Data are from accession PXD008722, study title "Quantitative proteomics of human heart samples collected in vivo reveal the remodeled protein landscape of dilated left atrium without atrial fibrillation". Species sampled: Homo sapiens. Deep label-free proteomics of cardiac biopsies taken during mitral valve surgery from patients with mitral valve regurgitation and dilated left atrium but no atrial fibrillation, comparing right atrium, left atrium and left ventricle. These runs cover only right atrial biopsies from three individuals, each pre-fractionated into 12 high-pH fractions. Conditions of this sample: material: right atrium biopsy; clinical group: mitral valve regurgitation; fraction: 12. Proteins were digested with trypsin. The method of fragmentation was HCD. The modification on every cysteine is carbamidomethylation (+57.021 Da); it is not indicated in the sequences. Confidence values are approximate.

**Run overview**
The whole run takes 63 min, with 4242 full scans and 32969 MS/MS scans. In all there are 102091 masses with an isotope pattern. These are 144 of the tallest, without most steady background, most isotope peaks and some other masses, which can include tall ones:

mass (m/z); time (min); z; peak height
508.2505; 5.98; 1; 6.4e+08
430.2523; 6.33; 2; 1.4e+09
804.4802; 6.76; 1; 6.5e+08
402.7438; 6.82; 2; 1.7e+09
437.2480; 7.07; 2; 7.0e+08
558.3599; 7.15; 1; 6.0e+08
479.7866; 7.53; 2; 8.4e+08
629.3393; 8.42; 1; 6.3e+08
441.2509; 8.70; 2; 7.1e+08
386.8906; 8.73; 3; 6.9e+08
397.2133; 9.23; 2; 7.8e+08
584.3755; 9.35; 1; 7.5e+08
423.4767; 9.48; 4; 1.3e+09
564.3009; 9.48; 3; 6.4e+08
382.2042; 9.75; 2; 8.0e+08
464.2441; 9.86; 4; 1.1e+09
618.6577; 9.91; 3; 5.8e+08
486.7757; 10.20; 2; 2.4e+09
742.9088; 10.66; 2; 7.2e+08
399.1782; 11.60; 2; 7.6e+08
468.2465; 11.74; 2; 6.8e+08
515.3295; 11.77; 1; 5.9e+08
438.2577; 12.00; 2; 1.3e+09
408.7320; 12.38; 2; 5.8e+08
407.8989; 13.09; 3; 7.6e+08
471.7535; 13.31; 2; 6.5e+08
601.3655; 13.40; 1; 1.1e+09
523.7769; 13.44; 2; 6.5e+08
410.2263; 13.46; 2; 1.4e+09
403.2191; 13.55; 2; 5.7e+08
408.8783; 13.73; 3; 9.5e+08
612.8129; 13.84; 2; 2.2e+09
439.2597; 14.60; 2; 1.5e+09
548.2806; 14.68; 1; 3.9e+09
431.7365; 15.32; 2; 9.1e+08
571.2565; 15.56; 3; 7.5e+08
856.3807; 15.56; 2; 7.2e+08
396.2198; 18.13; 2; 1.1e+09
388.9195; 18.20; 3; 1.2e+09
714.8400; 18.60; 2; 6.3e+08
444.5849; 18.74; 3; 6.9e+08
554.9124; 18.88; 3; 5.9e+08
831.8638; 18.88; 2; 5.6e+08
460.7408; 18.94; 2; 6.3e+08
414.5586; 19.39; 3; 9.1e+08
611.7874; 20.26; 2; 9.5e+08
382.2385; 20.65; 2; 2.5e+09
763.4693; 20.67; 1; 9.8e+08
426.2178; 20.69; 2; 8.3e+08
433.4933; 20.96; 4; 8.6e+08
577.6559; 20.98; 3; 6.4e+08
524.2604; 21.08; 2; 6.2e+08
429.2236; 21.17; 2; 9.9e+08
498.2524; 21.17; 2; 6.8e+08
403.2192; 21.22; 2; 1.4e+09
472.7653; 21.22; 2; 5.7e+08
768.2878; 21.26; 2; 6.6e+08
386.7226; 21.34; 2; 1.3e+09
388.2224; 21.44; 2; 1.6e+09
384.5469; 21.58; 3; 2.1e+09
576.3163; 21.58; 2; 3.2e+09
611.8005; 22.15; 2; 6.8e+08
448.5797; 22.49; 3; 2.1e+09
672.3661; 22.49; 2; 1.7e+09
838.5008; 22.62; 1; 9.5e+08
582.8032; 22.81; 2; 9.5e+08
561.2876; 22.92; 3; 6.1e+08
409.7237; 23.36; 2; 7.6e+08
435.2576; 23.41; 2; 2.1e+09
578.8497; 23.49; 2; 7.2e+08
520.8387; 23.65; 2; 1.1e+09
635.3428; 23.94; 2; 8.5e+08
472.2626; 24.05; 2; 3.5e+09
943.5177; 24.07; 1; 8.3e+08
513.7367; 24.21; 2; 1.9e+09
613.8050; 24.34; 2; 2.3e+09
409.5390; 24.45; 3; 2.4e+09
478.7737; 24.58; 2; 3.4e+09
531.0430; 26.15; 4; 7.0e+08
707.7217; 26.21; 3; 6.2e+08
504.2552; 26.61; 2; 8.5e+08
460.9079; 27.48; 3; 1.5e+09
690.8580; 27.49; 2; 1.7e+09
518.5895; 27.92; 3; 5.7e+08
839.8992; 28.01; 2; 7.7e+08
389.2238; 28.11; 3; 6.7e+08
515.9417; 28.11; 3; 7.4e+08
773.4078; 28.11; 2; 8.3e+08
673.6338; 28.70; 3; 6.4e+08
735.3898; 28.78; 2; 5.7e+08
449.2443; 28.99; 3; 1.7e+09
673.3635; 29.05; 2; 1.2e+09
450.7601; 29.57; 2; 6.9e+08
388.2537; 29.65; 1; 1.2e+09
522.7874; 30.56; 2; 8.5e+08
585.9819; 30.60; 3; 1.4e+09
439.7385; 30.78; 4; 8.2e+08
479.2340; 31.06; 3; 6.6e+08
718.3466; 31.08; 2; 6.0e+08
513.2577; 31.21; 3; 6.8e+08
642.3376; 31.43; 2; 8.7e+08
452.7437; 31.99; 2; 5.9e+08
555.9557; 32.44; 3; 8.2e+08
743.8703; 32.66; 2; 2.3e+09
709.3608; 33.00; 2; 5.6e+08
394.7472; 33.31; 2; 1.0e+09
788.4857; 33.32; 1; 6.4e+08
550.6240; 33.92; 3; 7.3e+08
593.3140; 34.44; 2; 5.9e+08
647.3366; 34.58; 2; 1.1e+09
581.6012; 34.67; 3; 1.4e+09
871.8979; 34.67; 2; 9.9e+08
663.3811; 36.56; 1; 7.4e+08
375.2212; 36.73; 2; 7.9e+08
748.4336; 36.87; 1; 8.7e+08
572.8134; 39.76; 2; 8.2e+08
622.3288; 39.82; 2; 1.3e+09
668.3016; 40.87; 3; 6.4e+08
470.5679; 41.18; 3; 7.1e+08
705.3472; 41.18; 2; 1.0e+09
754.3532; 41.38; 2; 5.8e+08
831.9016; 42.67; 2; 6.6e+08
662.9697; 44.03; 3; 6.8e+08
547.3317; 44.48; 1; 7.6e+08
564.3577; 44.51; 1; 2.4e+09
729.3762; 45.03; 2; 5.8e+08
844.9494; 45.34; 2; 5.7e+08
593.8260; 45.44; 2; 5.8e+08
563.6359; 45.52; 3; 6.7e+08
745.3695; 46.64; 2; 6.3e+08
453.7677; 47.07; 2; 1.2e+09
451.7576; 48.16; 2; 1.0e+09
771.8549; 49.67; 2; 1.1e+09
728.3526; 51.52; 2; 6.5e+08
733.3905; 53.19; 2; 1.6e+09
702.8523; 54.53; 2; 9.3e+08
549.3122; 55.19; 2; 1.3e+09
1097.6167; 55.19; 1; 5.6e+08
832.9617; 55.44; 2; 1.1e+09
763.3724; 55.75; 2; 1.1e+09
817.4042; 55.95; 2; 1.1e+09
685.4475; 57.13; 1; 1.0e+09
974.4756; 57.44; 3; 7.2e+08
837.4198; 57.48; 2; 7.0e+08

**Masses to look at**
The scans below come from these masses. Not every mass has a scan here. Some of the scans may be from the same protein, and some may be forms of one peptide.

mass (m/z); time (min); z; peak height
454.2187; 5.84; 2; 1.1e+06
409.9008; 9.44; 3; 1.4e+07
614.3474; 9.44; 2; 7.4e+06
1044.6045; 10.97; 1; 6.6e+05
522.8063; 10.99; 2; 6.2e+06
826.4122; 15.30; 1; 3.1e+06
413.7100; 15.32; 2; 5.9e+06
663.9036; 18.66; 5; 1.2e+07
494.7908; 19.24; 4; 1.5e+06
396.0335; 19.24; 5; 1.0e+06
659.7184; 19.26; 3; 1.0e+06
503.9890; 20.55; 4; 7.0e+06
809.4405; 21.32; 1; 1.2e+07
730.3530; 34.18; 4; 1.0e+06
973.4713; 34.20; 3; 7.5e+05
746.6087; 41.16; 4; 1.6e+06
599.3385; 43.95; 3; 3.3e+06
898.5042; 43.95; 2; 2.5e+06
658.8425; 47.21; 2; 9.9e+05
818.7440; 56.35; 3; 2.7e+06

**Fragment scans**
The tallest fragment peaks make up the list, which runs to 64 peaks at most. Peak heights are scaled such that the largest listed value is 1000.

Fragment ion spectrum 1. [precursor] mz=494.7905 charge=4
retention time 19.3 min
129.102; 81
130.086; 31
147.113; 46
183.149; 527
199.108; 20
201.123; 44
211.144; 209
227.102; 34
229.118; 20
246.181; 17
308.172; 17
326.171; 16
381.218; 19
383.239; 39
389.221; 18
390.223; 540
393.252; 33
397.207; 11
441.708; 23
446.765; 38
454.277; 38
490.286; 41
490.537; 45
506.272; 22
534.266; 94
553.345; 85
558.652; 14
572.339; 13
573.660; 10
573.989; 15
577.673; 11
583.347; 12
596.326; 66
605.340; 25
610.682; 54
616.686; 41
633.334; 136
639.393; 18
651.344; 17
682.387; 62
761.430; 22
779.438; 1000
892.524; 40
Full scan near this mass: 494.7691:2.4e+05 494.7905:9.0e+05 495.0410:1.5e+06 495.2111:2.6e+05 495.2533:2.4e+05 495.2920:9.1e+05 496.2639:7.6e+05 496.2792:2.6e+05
Proposed sequence: DLVIERPRPDSRPAVKK (fairly high, 90%)
Protein: Protein PRRC2C (PRRC2C, Q9Y520)
Assignments: 147.113 = y1+; 393.252 = y7++; 583.347 = y15+++; 229.118 = b2+; 490.286 = b8++; 596.326 = b10++; 610.682 = b16+++; 129.102 = y1-H2O+; 130.086 = y1-NH3+; 201.123 = a2+; 490.537 = precursor-NH3++++

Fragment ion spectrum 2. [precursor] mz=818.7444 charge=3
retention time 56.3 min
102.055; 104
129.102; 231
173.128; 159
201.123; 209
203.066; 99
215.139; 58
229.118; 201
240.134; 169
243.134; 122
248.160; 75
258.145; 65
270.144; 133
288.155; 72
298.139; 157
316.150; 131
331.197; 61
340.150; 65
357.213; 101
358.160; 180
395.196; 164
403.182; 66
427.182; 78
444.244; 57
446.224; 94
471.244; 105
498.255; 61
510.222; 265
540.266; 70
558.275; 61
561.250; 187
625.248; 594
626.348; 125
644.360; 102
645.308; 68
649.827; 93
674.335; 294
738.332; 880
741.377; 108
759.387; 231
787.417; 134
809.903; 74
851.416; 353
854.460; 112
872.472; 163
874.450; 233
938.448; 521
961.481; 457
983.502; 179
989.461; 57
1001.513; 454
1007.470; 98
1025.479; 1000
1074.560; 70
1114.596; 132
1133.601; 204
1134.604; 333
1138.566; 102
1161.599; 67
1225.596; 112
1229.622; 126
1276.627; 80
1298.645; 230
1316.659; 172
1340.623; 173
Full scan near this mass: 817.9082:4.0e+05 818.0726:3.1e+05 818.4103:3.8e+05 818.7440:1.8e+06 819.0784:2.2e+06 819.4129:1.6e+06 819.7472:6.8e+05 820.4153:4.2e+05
Proposed sequence: EKVSSIDLEIDSLSSLLDDM[+15.9949]TK (high, 99%)
Protein: Zyxin (ZYX, Q15942)
Assignments: 248.160 = y2+; 395.196 = y3+; 510.222 = y4+; 625.248 = y5+; 738.332 = y6+; 851.416 = y7+; 938.448 = y8+; 1025.479 = y9+; 1138.566 = y10+; 1225.596 = y11+; 1340.623 = y12+; 258.145 = b2+; 357.213 = b3+; 444.244 = b4+; 644.360 = b6+; 759.387 = b7+; 872.472 = b8+; 1001.513 = b9+; 1114.596 = b10+; 1229.622 = b11+; 1316.659 = b12+; 129.102 = y1-H2O+; 331.197 = y3-CH4SO+; 446.224 = y4-CH4SO+; 561.250 = y5-CH4SO+; 674.335 = y6-CH4SO+; 787.417 = y7-CH4SO+; 874.450 = y8-CH4SO+; 961.481 = y9-CH4SO+; 1007.470 = y9-H2O+; 1074.560 = y10-CH4SO+; 1161.599 = y11-CH4SO+; 1276.627 = y12-CH4SO+; 240.134 = b2-H2O+; 626.348 = b6-H2O+; 741.377 = b7-H2O+; 854.460 = b8-H2O+; 983.502 = b9-H2O+; 1298.645 = b12-H2O+; 649.827 = b12-H2O++; 102.055 = a1+; 173.128 = SI-CO internal; 201.123 = SI internal; 203.066 = DS internal; 215.139 = LE-CO internal; 229.118 = ID internal; 243.134 = LE internal; 270.144 = SSI-H2O internal; 288.155 = SSI internal; 298.139 = SID-H2O internal; 316.150 = SID internal; 340.150 = DLE-H2O internal; 358.160 = DLE internal; 403.182 = SSID internal; 471.244 = IDLE internal

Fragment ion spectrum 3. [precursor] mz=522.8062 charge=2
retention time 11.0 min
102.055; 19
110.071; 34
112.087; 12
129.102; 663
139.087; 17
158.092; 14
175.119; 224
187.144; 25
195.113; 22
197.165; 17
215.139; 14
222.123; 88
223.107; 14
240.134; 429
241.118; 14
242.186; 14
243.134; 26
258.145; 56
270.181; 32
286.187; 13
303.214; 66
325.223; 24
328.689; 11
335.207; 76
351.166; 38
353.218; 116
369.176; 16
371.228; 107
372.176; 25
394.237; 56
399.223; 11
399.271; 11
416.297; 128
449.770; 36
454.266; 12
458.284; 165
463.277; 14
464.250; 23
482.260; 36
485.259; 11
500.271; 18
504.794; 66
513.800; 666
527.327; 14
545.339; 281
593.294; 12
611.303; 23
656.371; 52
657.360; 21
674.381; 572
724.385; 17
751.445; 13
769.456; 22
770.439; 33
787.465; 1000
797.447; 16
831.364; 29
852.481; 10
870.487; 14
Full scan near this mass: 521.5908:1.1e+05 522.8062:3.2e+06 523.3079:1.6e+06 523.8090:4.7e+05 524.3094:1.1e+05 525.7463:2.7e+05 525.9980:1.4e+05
Proposed sequence: EKLEELKR (high, 99%)
Protein: Putative RNA-binding protein Luc7-like 2 (LUC7L2, Q9Y383)
Assignments: 175.119 = y1+; 303.214 = y2+; 416.297 = y3+; 545.339 = y4+; 674.381 = y5+; 787.465 = y6+; 394.237 = y6++; 458.284 = y7++; 258.145 = b2+; 371.228 = b3+; 500.271 = b4+; 870.487 = b7+; 158.092 = y1-NH3+; 286.187 = y2-NH3+; 399.271 = y3-NH3+; 527.327 = y4-H2O+; 656.371 = y5-H2O+; 657.360 = y5-NH3+; 328.689 = y5-H2O++; 769.456 = y6-H2O+; 770.439 = y6-NH3+; 449.770 = y7-NH3++; 240.134 = b2-H2O+; 241.118 = b2-NH3+; 353.218 = b3-H2O+; 482.260 = b4-H2O+; 611.303 = b5-H2O+; 724.385 = b6-H2O+; 852.481 = b7-H2O+; 102.055 = a1+; 513.800 = precursor-H2O++; 215.139 = LE-CO internal; 242.186 = KL internal; 243.134 = LE internal; 372.176 = LEE internal; 485.259 = LEEL internal; 112.087 = imm. R-NH3

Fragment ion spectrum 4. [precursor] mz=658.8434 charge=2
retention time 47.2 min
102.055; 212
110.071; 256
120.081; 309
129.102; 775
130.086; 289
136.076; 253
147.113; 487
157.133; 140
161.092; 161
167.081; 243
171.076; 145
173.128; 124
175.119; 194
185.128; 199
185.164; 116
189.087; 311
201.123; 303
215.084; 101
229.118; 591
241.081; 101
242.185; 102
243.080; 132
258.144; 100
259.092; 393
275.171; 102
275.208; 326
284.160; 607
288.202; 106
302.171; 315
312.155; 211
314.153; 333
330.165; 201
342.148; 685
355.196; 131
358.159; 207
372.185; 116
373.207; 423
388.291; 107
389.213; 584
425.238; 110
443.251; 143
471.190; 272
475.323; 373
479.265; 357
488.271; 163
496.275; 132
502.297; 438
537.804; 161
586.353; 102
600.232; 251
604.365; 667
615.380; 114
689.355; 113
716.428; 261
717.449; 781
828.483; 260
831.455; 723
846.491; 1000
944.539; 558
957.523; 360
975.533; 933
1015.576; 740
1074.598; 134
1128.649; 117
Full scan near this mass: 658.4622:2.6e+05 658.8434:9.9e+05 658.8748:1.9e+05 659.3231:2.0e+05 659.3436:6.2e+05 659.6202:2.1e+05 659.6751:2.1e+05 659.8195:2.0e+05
Proposed sequence: [-17.0265]-QMVEEIESLKK (high, 99%)
Protein: Myocardial zonula adherens protein (MYZAP, P0CAP1)
Assignments: 147.113 = y1+; 275.208 = y2+; 388.291 = y3+; 475.323 = y4+; 604.365 = y5+; 717.449 = y6+; 846.491 = y7+; 975.533 = y8+; 488.271 = y8++; 1074.598 = y9+; 537.804 = y9++; 243.080 = b2+; 342.148 = b3+; 471.190 = b4+; 600.232 = b5+; 129.102 = y1-H2O+; 130.086 = y1-NH3+; 586.353 = y5-H2O+; 828.483 = y7-H2O+; 957.523 = y8-H2O+; 479.265 = y8-H2O++; 215.084 = a2+; 314.153 = a3+; 173.128 = SL-CO internal; 201.123 = SL internal; 229.118 = VE internal; 241.081 = EE-H2O internal; 242.185 = LK internal; 259.092 = EE internal; 312.155 = IES-H2O internal; 330.165 = IES internal; 358.159 = VEE internal; 443.251 = IESL internal; 102.055 = imm. E
Likely also present: TSIAIDTIINQK (2+, m/z 658.87): 189.087 = b2+; 275.171 = y2+; 302.171 = b3+; 373.207 = b4+; 389.213 = y3+; 502.297 = y4+; 615.380 = y5+; 716.428 = y6+; 831.455 = y7+; 944.539 = y8+; 1015.576 = y9+

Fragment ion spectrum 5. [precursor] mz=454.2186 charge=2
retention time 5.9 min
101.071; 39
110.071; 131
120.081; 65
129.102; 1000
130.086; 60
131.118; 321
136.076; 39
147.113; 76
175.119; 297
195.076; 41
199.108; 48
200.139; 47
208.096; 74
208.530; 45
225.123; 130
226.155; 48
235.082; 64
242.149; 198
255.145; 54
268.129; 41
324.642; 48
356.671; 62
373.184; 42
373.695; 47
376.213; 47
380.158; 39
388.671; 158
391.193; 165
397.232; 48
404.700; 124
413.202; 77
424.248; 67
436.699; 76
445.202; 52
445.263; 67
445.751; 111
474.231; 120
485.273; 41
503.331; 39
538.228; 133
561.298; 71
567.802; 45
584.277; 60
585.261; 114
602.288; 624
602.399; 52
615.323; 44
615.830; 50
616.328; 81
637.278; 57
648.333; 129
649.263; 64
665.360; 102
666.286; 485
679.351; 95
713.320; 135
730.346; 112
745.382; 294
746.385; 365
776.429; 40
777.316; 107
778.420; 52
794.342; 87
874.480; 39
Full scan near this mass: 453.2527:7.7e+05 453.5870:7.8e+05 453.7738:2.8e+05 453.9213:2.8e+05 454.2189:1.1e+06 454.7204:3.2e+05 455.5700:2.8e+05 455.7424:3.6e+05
Proposed sequence: LQQM[+15.9949]SER (high, 99%)
Protein: KxDL motif-containing protein 1 (KXD1, Q9BQD3)
Assignments: 175.119 = y1+; 391.193 = y3+; 538.228 = y4+; 666.286 = y5+; 794.342 = y6+; 242.149 = b2+; 373.184 = y3-H2O+; 474.231 = y4-CH4SO+; 602.288 = y5-CH4SO+; 649.263 = y5-NH3+; 324.642 = y5-H2O++; 730.346 = y6-CH4SO+; 777.316 = y6-NH3+; 388.671 = y6-H2O++; 225.123 = b2-NH3+; 101.071 = imm. Q

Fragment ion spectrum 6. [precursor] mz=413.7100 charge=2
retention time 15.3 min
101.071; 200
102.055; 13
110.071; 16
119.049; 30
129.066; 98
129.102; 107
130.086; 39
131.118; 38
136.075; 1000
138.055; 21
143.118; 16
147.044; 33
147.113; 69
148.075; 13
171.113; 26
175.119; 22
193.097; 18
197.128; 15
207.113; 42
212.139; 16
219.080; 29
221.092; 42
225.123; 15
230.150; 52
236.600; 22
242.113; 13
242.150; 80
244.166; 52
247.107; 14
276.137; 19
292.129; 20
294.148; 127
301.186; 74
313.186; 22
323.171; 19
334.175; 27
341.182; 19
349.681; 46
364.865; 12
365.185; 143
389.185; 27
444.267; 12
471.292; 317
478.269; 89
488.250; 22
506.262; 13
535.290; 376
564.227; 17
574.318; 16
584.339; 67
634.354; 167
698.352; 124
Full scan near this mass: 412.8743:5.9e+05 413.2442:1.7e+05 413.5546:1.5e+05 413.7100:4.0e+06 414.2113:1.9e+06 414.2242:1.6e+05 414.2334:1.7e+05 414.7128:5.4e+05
Proposed sequence: GAYGLAM[+15.9949]K (high, 99%)
Protein: Tensin-1 (TNS1, Q9HBL0) (or a close relative)
Assignments: 147.113 = y1+; 294.148 = y2+; 365.185 = y3+; 478.269 = y4+; 535.290 = y5+; 698.352 = y6+; 349.681 = y6++; 129.066 = b2+; 292.129 = b3+; 129.102 = y1-H2O+; 130.086 = y1-NH3+; 230.150 = y2-CH4SO+; 276.137 = y2-H2O+; 301.186 = y3-CH4SO+; 471.292 = y5-CH4SO+; 634.354 = y6-CH4SO+; 101.071 = a2+; 143.118 = GL-CO internal; 171.113 = GL internal; 193.097 = YG-CO internal; 219.080 = AM[+15.9949] internal; 221.092 = YG internal; 242.150 = GLA internal; 334.175 = YGL internal; 389.185 = GLAM[+15.9949] internal; 136.075 = imm. Y

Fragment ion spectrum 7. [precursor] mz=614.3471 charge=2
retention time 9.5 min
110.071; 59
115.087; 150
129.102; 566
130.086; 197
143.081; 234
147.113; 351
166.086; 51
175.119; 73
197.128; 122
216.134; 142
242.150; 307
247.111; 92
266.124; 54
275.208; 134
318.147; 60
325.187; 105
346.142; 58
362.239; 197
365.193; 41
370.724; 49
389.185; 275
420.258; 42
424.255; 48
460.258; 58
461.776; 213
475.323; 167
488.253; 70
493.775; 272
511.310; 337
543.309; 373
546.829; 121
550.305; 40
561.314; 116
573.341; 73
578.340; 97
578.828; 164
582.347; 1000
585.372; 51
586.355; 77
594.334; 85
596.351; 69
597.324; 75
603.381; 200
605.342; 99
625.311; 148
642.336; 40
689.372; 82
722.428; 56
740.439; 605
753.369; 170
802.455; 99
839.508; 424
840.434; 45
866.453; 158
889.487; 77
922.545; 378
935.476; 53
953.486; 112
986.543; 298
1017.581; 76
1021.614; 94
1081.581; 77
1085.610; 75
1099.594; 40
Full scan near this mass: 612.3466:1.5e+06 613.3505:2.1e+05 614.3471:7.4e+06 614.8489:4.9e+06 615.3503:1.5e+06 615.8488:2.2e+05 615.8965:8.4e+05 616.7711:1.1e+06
Proposed sequence: AAVM[+15.9949]VHQLSKK (high, 99%)
Protein: Catenin beta-1 (CTNNB1, P35222)
Assignments: 147.113 = y1+; 275.208 = y2+; 362.239 = y3+; 475.323 = y4+; 603.381 = y5+; 740.439 = y6+; 370.724 = y6++; 839.508 = y7+; 420.258 = y7++; 986.543 = y8+; 493.775 = y8++; 1085.610 = y9+; 543.309 = y9++; 578.828 = y10++; 143.081 = b2+; 242.150 = b3+; 389.185 = b4+; 488.253 = b5+; 625.311 = b6+; 753.369 = b7+; 866.453 = b8+; 953.486 = b9+; 1081.581 = b10+; 129.102 = y1-H2O+; 130.086 = y1-NH3+; 585.372 = y5-H2O+; 586.355 = y5-NH3+; 722.428 = y6-H2O+; 922.545 = y8-CH4SO+; 461.776 = y8-CH4SO++; 1021.614 = y9-CH4SO+; 511.310 = y9-CH4SO++; 546.829 = y10-CH4SO++; 325.187 = b4-CH4SO+; 424.255 = b5-CH4SO+; 561.314 = b6-CH4SO+; 689.372 = b7-CH4SO+; 802.455 = b8-CH4SO+; 889.487 = b9-CH4SO+; 935.476 = b9-H2O+; 1017.581 = b10-CH4SO+; 115.087 = a2+; 460.258 = a5+; 582.347 = precursor-CH4SO++; 605.342 = precursor-H2O++; 216.134 = SK internal; 247.111 = VM[+15.9949] internal; 266.124 = HQ internal; 318.147 = AVM[+15.9949] internal; 365.193 = VHQ internal; 110.071 = imm. H

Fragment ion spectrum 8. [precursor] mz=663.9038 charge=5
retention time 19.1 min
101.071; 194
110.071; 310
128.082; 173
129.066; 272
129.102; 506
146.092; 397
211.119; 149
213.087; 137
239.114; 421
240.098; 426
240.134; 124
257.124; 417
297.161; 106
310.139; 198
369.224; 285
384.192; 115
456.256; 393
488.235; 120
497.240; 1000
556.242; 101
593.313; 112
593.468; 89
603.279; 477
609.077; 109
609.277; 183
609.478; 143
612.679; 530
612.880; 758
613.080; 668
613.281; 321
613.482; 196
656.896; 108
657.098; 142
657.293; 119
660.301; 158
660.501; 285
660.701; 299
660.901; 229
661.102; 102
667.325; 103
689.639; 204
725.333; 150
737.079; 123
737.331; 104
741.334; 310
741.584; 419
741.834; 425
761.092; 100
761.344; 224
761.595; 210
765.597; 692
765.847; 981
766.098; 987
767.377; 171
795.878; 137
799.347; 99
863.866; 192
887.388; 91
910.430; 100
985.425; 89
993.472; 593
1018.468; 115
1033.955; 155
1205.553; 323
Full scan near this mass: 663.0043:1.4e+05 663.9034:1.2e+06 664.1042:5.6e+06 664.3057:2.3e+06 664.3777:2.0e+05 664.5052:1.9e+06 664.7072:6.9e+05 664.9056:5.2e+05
Proposed sequence: QQPPN[+0.9840]SFSQQHSETQGAEKPDPESSHSPPR (low, 60%); else QQPPNSFSQQ[+0.9840]HSETQGAEKPDPESSHSPPR (very low, 10%); else QQPPNSFSQ[+0.9840]QHSETQGAEKPDPESSHSPPR (very low, 10%)
Same sequence; the site is what is uncertain.
Protein: Ubiquinone biosynthesis protein COQ9, mitochondrial (COQ9, O75208)
Assignments (first sequence): 369.224 = y3+; 456.256 = y4+; 593.313 = y5+; 297.161 = y5++; 767.377 = y7+; 384.192 = y7++; 993.472 = y9+; 497.240 = y9++; 1205.553 = y11+; 603.279 = y11++; 667.325 = y12++; 488.235 = y13+++; 795.878 = y15++; 910.430 = y17++; 1018.468 = y19++; 612.679 = y28^5; 257.124 = b2+; 887.388 = b8+; 799.347 = b14++; 239.114 = b2-H2O+; 240.098 = b2-NH3+; 101.071 = a1+; 660.301 = precursor-H2O^5; 660.501 = precursor-NH3^5; 310.139 = PPN[+0.9840] internal; 110.071 = imm. H; 612.880 = y28^5 isotope; 613.080 = y28^5 2nd isotope; 613.281 = y28^5 3rd isotope; 660.701 = precursor-NH3^5 isotope; 660.901 = precursor-NH3^5 2nd isotope; 661.102 = precursor-NH3^5 3rd isotope

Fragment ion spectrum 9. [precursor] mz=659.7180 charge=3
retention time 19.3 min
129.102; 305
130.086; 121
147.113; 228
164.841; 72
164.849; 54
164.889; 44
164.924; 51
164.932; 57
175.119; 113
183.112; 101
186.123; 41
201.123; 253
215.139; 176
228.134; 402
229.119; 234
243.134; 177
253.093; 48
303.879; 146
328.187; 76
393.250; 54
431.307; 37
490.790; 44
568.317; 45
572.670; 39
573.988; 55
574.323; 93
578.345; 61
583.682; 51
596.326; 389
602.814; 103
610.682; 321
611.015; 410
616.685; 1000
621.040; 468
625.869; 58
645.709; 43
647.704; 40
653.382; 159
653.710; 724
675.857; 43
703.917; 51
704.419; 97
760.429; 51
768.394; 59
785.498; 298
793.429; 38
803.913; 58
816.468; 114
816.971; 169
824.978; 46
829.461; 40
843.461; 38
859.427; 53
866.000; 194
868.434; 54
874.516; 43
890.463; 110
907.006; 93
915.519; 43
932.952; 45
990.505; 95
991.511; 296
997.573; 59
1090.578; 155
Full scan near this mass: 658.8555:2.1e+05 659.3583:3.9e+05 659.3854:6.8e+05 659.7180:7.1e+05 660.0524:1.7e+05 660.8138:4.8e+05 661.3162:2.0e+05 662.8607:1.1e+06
Proposed sequence: DLVIERPRPDSRPAVKK at M+1 (fairly high, 85%)
Protein: Protein PRRC2C (PRRC2C, Q9Y520)
Assignments: 147.113 = y1+; 785.498 = y7+; 393.250 = y7++; 997.573 = y9+; 625.869 = y11++; 703.917 = y12++; 824.978 = y14++; 874.516 = y15++; 621.040 = y16+++; 229.119 = b2+; 328.187 = b3+; 596.326 = b10++; 915.519 = b16++; 129.102 = y1-H2O+; 130.086 = y1-NH3+; 816.468 = y14-NH3++; 866.000 = y15-NH3++; 793.429 = b14-NH3++; 907.006 = b16-NH3++; 201.123 = a2+; 653.382 = precursor-H2O+++; 653.710 = precursor-NH3+++; 704.419 = y12++ isotope; 816.971 = y14-NH3++ isotope

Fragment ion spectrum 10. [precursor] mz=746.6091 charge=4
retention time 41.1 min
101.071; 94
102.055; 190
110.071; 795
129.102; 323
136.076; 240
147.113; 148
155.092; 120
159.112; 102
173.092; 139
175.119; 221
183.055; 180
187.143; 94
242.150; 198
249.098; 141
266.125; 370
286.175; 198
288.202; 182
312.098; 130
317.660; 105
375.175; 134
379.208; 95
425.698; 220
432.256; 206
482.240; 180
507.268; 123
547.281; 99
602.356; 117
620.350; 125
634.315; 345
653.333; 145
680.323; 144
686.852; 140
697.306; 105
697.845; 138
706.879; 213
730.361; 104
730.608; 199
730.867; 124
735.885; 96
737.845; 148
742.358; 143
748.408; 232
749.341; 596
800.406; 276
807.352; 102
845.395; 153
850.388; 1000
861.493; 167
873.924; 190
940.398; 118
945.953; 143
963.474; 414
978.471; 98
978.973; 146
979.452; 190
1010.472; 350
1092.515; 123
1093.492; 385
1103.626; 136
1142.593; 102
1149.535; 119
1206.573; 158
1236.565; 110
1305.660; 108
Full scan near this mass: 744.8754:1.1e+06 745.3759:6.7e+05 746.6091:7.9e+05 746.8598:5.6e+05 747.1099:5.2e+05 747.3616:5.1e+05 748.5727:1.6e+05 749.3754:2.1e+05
Proposed sequence: HQLQLQLLEHETEM[+15.9949]SGELTDSDKER at M+1 (high, 99%)
Protein: Myocardial zonula adherens protein (MYZAP, P0CAP1)
Assignments: 175.119 = y1+; 432.256 = y3+; 547.281 = y4+; 634.315 = y5+; 317.660 = y5++; 749.341 = y6+; 375.175 = y6++; 850.388 = y7+; 425.698 = y7++; 963.474 = y8+; 482.240 = y8++; 1092.515 = y9+; 1149.535 = y10+; 1236.565 = y11+; 807.352 = y14++; 940.398 = y16++; 266.125 = b2+; 379.208 = b3+; 507.268 = b4+; 620.350 = b5+; 748.408 = b6+; 861.493 = b7+; 1103.626 = b9+; 735.885 = b12++; 800.406 = b13++; 873.924 = b14++; 945.953 = b16++; 1010.472 = b17++; 249.098 = b2-NH3+; 730.361 = precursor-CH4SO++++; 242.150 = QL internal; 101.071 = imm. Q; 102.055 = imm. E; 110.071 = imm. H; 730.608 = precursor-CH4SO++++ isotope

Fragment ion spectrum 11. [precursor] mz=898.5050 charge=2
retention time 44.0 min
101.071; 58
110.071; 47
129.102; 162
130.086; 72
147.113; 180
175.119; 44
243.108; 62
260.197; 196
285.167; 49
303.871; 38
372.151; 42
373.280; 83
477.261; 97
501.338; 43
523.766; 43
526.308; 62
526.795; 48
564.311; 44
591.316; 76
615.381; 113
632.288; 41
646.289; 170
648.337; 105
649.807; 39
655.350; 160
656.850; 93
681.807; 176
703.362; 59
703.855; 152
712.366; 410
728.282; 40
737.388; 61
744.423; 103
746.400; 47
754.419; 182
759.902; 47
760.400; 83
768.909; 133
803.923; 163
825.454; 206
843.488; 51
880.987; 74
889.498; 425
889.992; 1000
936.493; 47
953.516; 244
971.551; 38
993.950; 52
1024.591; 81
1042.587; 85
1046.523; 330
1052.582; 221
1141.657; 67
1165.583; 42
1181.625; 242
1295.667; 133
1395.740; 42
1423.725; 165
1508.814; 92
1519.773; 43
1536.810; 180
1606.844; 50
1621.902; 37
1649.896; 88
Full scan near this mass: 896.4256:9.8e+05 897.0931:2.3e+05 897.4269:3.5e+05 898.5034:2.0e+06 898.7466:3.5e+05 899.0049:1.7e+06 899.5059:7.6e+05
Proposed sequence: QRQLEVAQVENQLLK (high, 99%)
Protein: Myocardial zonula adherens protein (MYZAP, P0CAP1)
Assignments: 147.113 = y1+; 260.197 = y2+; 373.280 = y3+; 501.338 = y4+; 615.381 = y5+; 744.423 = y6+; 843.488 = y7+; 971.551 = y8+; 1042.587 = y9+; 1141.657 = y10+; 285.167 = b2+; 526.308 = b4+; 655.350 = b5+; 754.419 = b6+; 825.454 = b7+; 953.516 = b8+; 477.261 = b8++; 1052.582 = b9+; 526.795 = b9++; 1181.625 = b10+; 591.316 = b10++; 1295.667 = b11+; 648.337 = b11++; 1423.725 = b12+; 712.366 = b12++; 1536.810 = b13+; 768.909 = b13++; 1649.896 = b14+; 129.102 = y1-H2O+; 130.086 = y1-NH3+; 737.388 = b6-NH3+; 936.493 = b8-NH3+; 703.362 = b12-H2O++; 703.855 = b12-NH3++; 1519.773 = b13-NH3+; 759.902 = b13-H2O++; 760.400 = b13-NH3++; 101.071 = a1+; 1024.591 = a9+; 1508.814 = a13+; 1621.902 = a14+; 889.498 = precursor-H2O++; 889.992 = precursor-NH3++; 243.108 = NQ internal; 372.151 = ENQ internal

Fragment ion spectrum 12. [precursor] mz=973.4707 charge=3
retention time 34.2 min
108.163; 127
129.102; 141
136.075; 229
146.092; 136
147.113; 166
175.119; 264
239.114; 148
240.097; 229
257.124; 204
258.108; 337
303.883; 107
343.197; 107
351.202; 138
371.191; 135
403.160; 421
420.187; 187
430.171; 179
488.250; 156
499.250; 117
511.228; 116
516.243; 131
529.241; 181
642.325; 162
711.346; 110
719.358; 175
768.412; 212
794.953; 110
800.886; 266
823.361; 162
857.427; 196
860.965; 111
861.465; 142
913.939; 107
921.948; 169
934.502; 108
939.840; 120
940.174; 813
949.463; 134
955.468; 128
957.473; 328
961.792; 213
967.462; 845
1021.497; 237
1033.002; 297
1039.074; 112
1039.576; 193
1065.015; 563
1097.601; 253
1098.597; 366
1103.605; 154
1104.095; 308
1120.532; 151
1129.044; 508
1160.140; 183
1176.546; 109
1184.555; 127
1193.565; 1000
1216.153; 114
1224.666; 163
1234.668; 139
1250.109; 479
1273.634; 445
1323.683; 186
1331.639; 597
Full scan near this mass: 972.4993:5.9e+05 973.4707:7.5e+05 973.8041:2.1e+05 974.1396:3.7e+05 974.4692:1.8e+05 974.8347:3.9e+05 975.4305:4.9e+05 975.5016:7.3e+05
Proposed sequence: QQYIEQSQAEIYHNRFDAVQSAHR (high, 99%)
Protein: Complex I assembly factor TIMMDC1, mitochondrial (TIMMDC1, Q9NPL8)
Assignments: 175.119 = y1+; 768.412 = y7+; 719.358 = y12++; 800.886 = y13++; 857.427 = y14++; 921.948 = y15++; 957.473 = y16++; 1021.497 = y17++; 1065.015 = y18++; 1129.044 = y19++; 1193.565 = y20++; 1250.109 = y21++; 1331.639 = y22++; 257.124 = b2+; 420.187 = b3+; 1120.532 = y19-NH3++; 1184.555 = y20-H2O++; 239.114 = b2-H2O+; 240.097 = b2-NH3+; 403.160 = b3-NH3+; 516.243 = b4-NH3+; 967.462 = precursor-H2O+++; 258.108 = EQ internal; 371.191 = IEQ internal; 136.075 = imm. Y

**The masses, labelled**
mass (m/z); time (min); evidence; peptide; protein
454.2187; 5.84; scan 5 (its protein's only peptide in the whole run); LQQM[+15.9949]SER; KXD1 (rests on one peptide)
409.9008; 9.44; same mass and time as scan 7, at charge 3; AAVM[+15.9949]VHQLSKK; CTNNB1
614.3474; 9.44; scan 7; AAVM[+15.9949]VHQLSKK; CTNNB1
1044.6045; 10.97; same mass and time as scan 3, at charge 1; EKLEELKR; LUC7L2
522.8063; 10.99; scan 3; EKLEELKR; LUC7L2
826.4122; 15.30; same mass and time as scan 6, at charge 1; GAYGLAM[+15.9949]K; TNS1 (or a close relative)
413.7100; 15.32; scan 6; GAYGLAM[+15.9949]K; TNS1 (or a close relative)
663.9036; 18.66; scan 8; QQPPN[+0.9840]SFSQQHSETQGAEKPDPESSHSPPR (site uncertain); COQ9
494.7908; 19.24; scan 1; DLVIERPRPDSRPAVKK; PRRC2C
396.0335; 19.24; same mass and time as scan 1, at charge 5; DLVIERPRPDSRPAVKK; PRRC2C
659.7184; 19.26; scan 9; DLVIERPRPDSRPAVKK at M+1; PRRC2C
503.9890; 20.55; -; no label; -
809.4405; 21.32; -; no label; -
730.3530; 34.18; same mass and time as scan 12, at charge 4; QQYIEQSQAEIYHNRFDAVQSAHR; TIMMDC1
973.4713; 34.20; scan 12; QQYIEQSQAEIYHNRFDAVQSAHR; TIMMDC1
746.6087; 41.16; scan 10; HQLQLQLLEHETEM[+15.9949]SGELTDSDKER at M+1; MYZAP
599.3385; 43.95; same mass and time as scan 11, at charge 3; QRQLEVAQVENQLLK; MYZAP
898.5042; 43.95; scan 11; QRQLEVAQVENQLLK; MYZAP
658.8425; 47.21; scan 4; [-17.0265]-QMVEEIESLKK; MYZAP
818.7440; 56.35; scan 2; EKVSSIDLEIDSLSSLLDDM[+15.9949]TK; ZYX

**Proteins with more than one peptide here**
- Scans 4, 10 and 11: 3 peptides of Myocardial zonula adherens protein (MYZAP, P0CAP1). These scans cover residues 210-224, 314-338 and 369-379 of its 466 residues.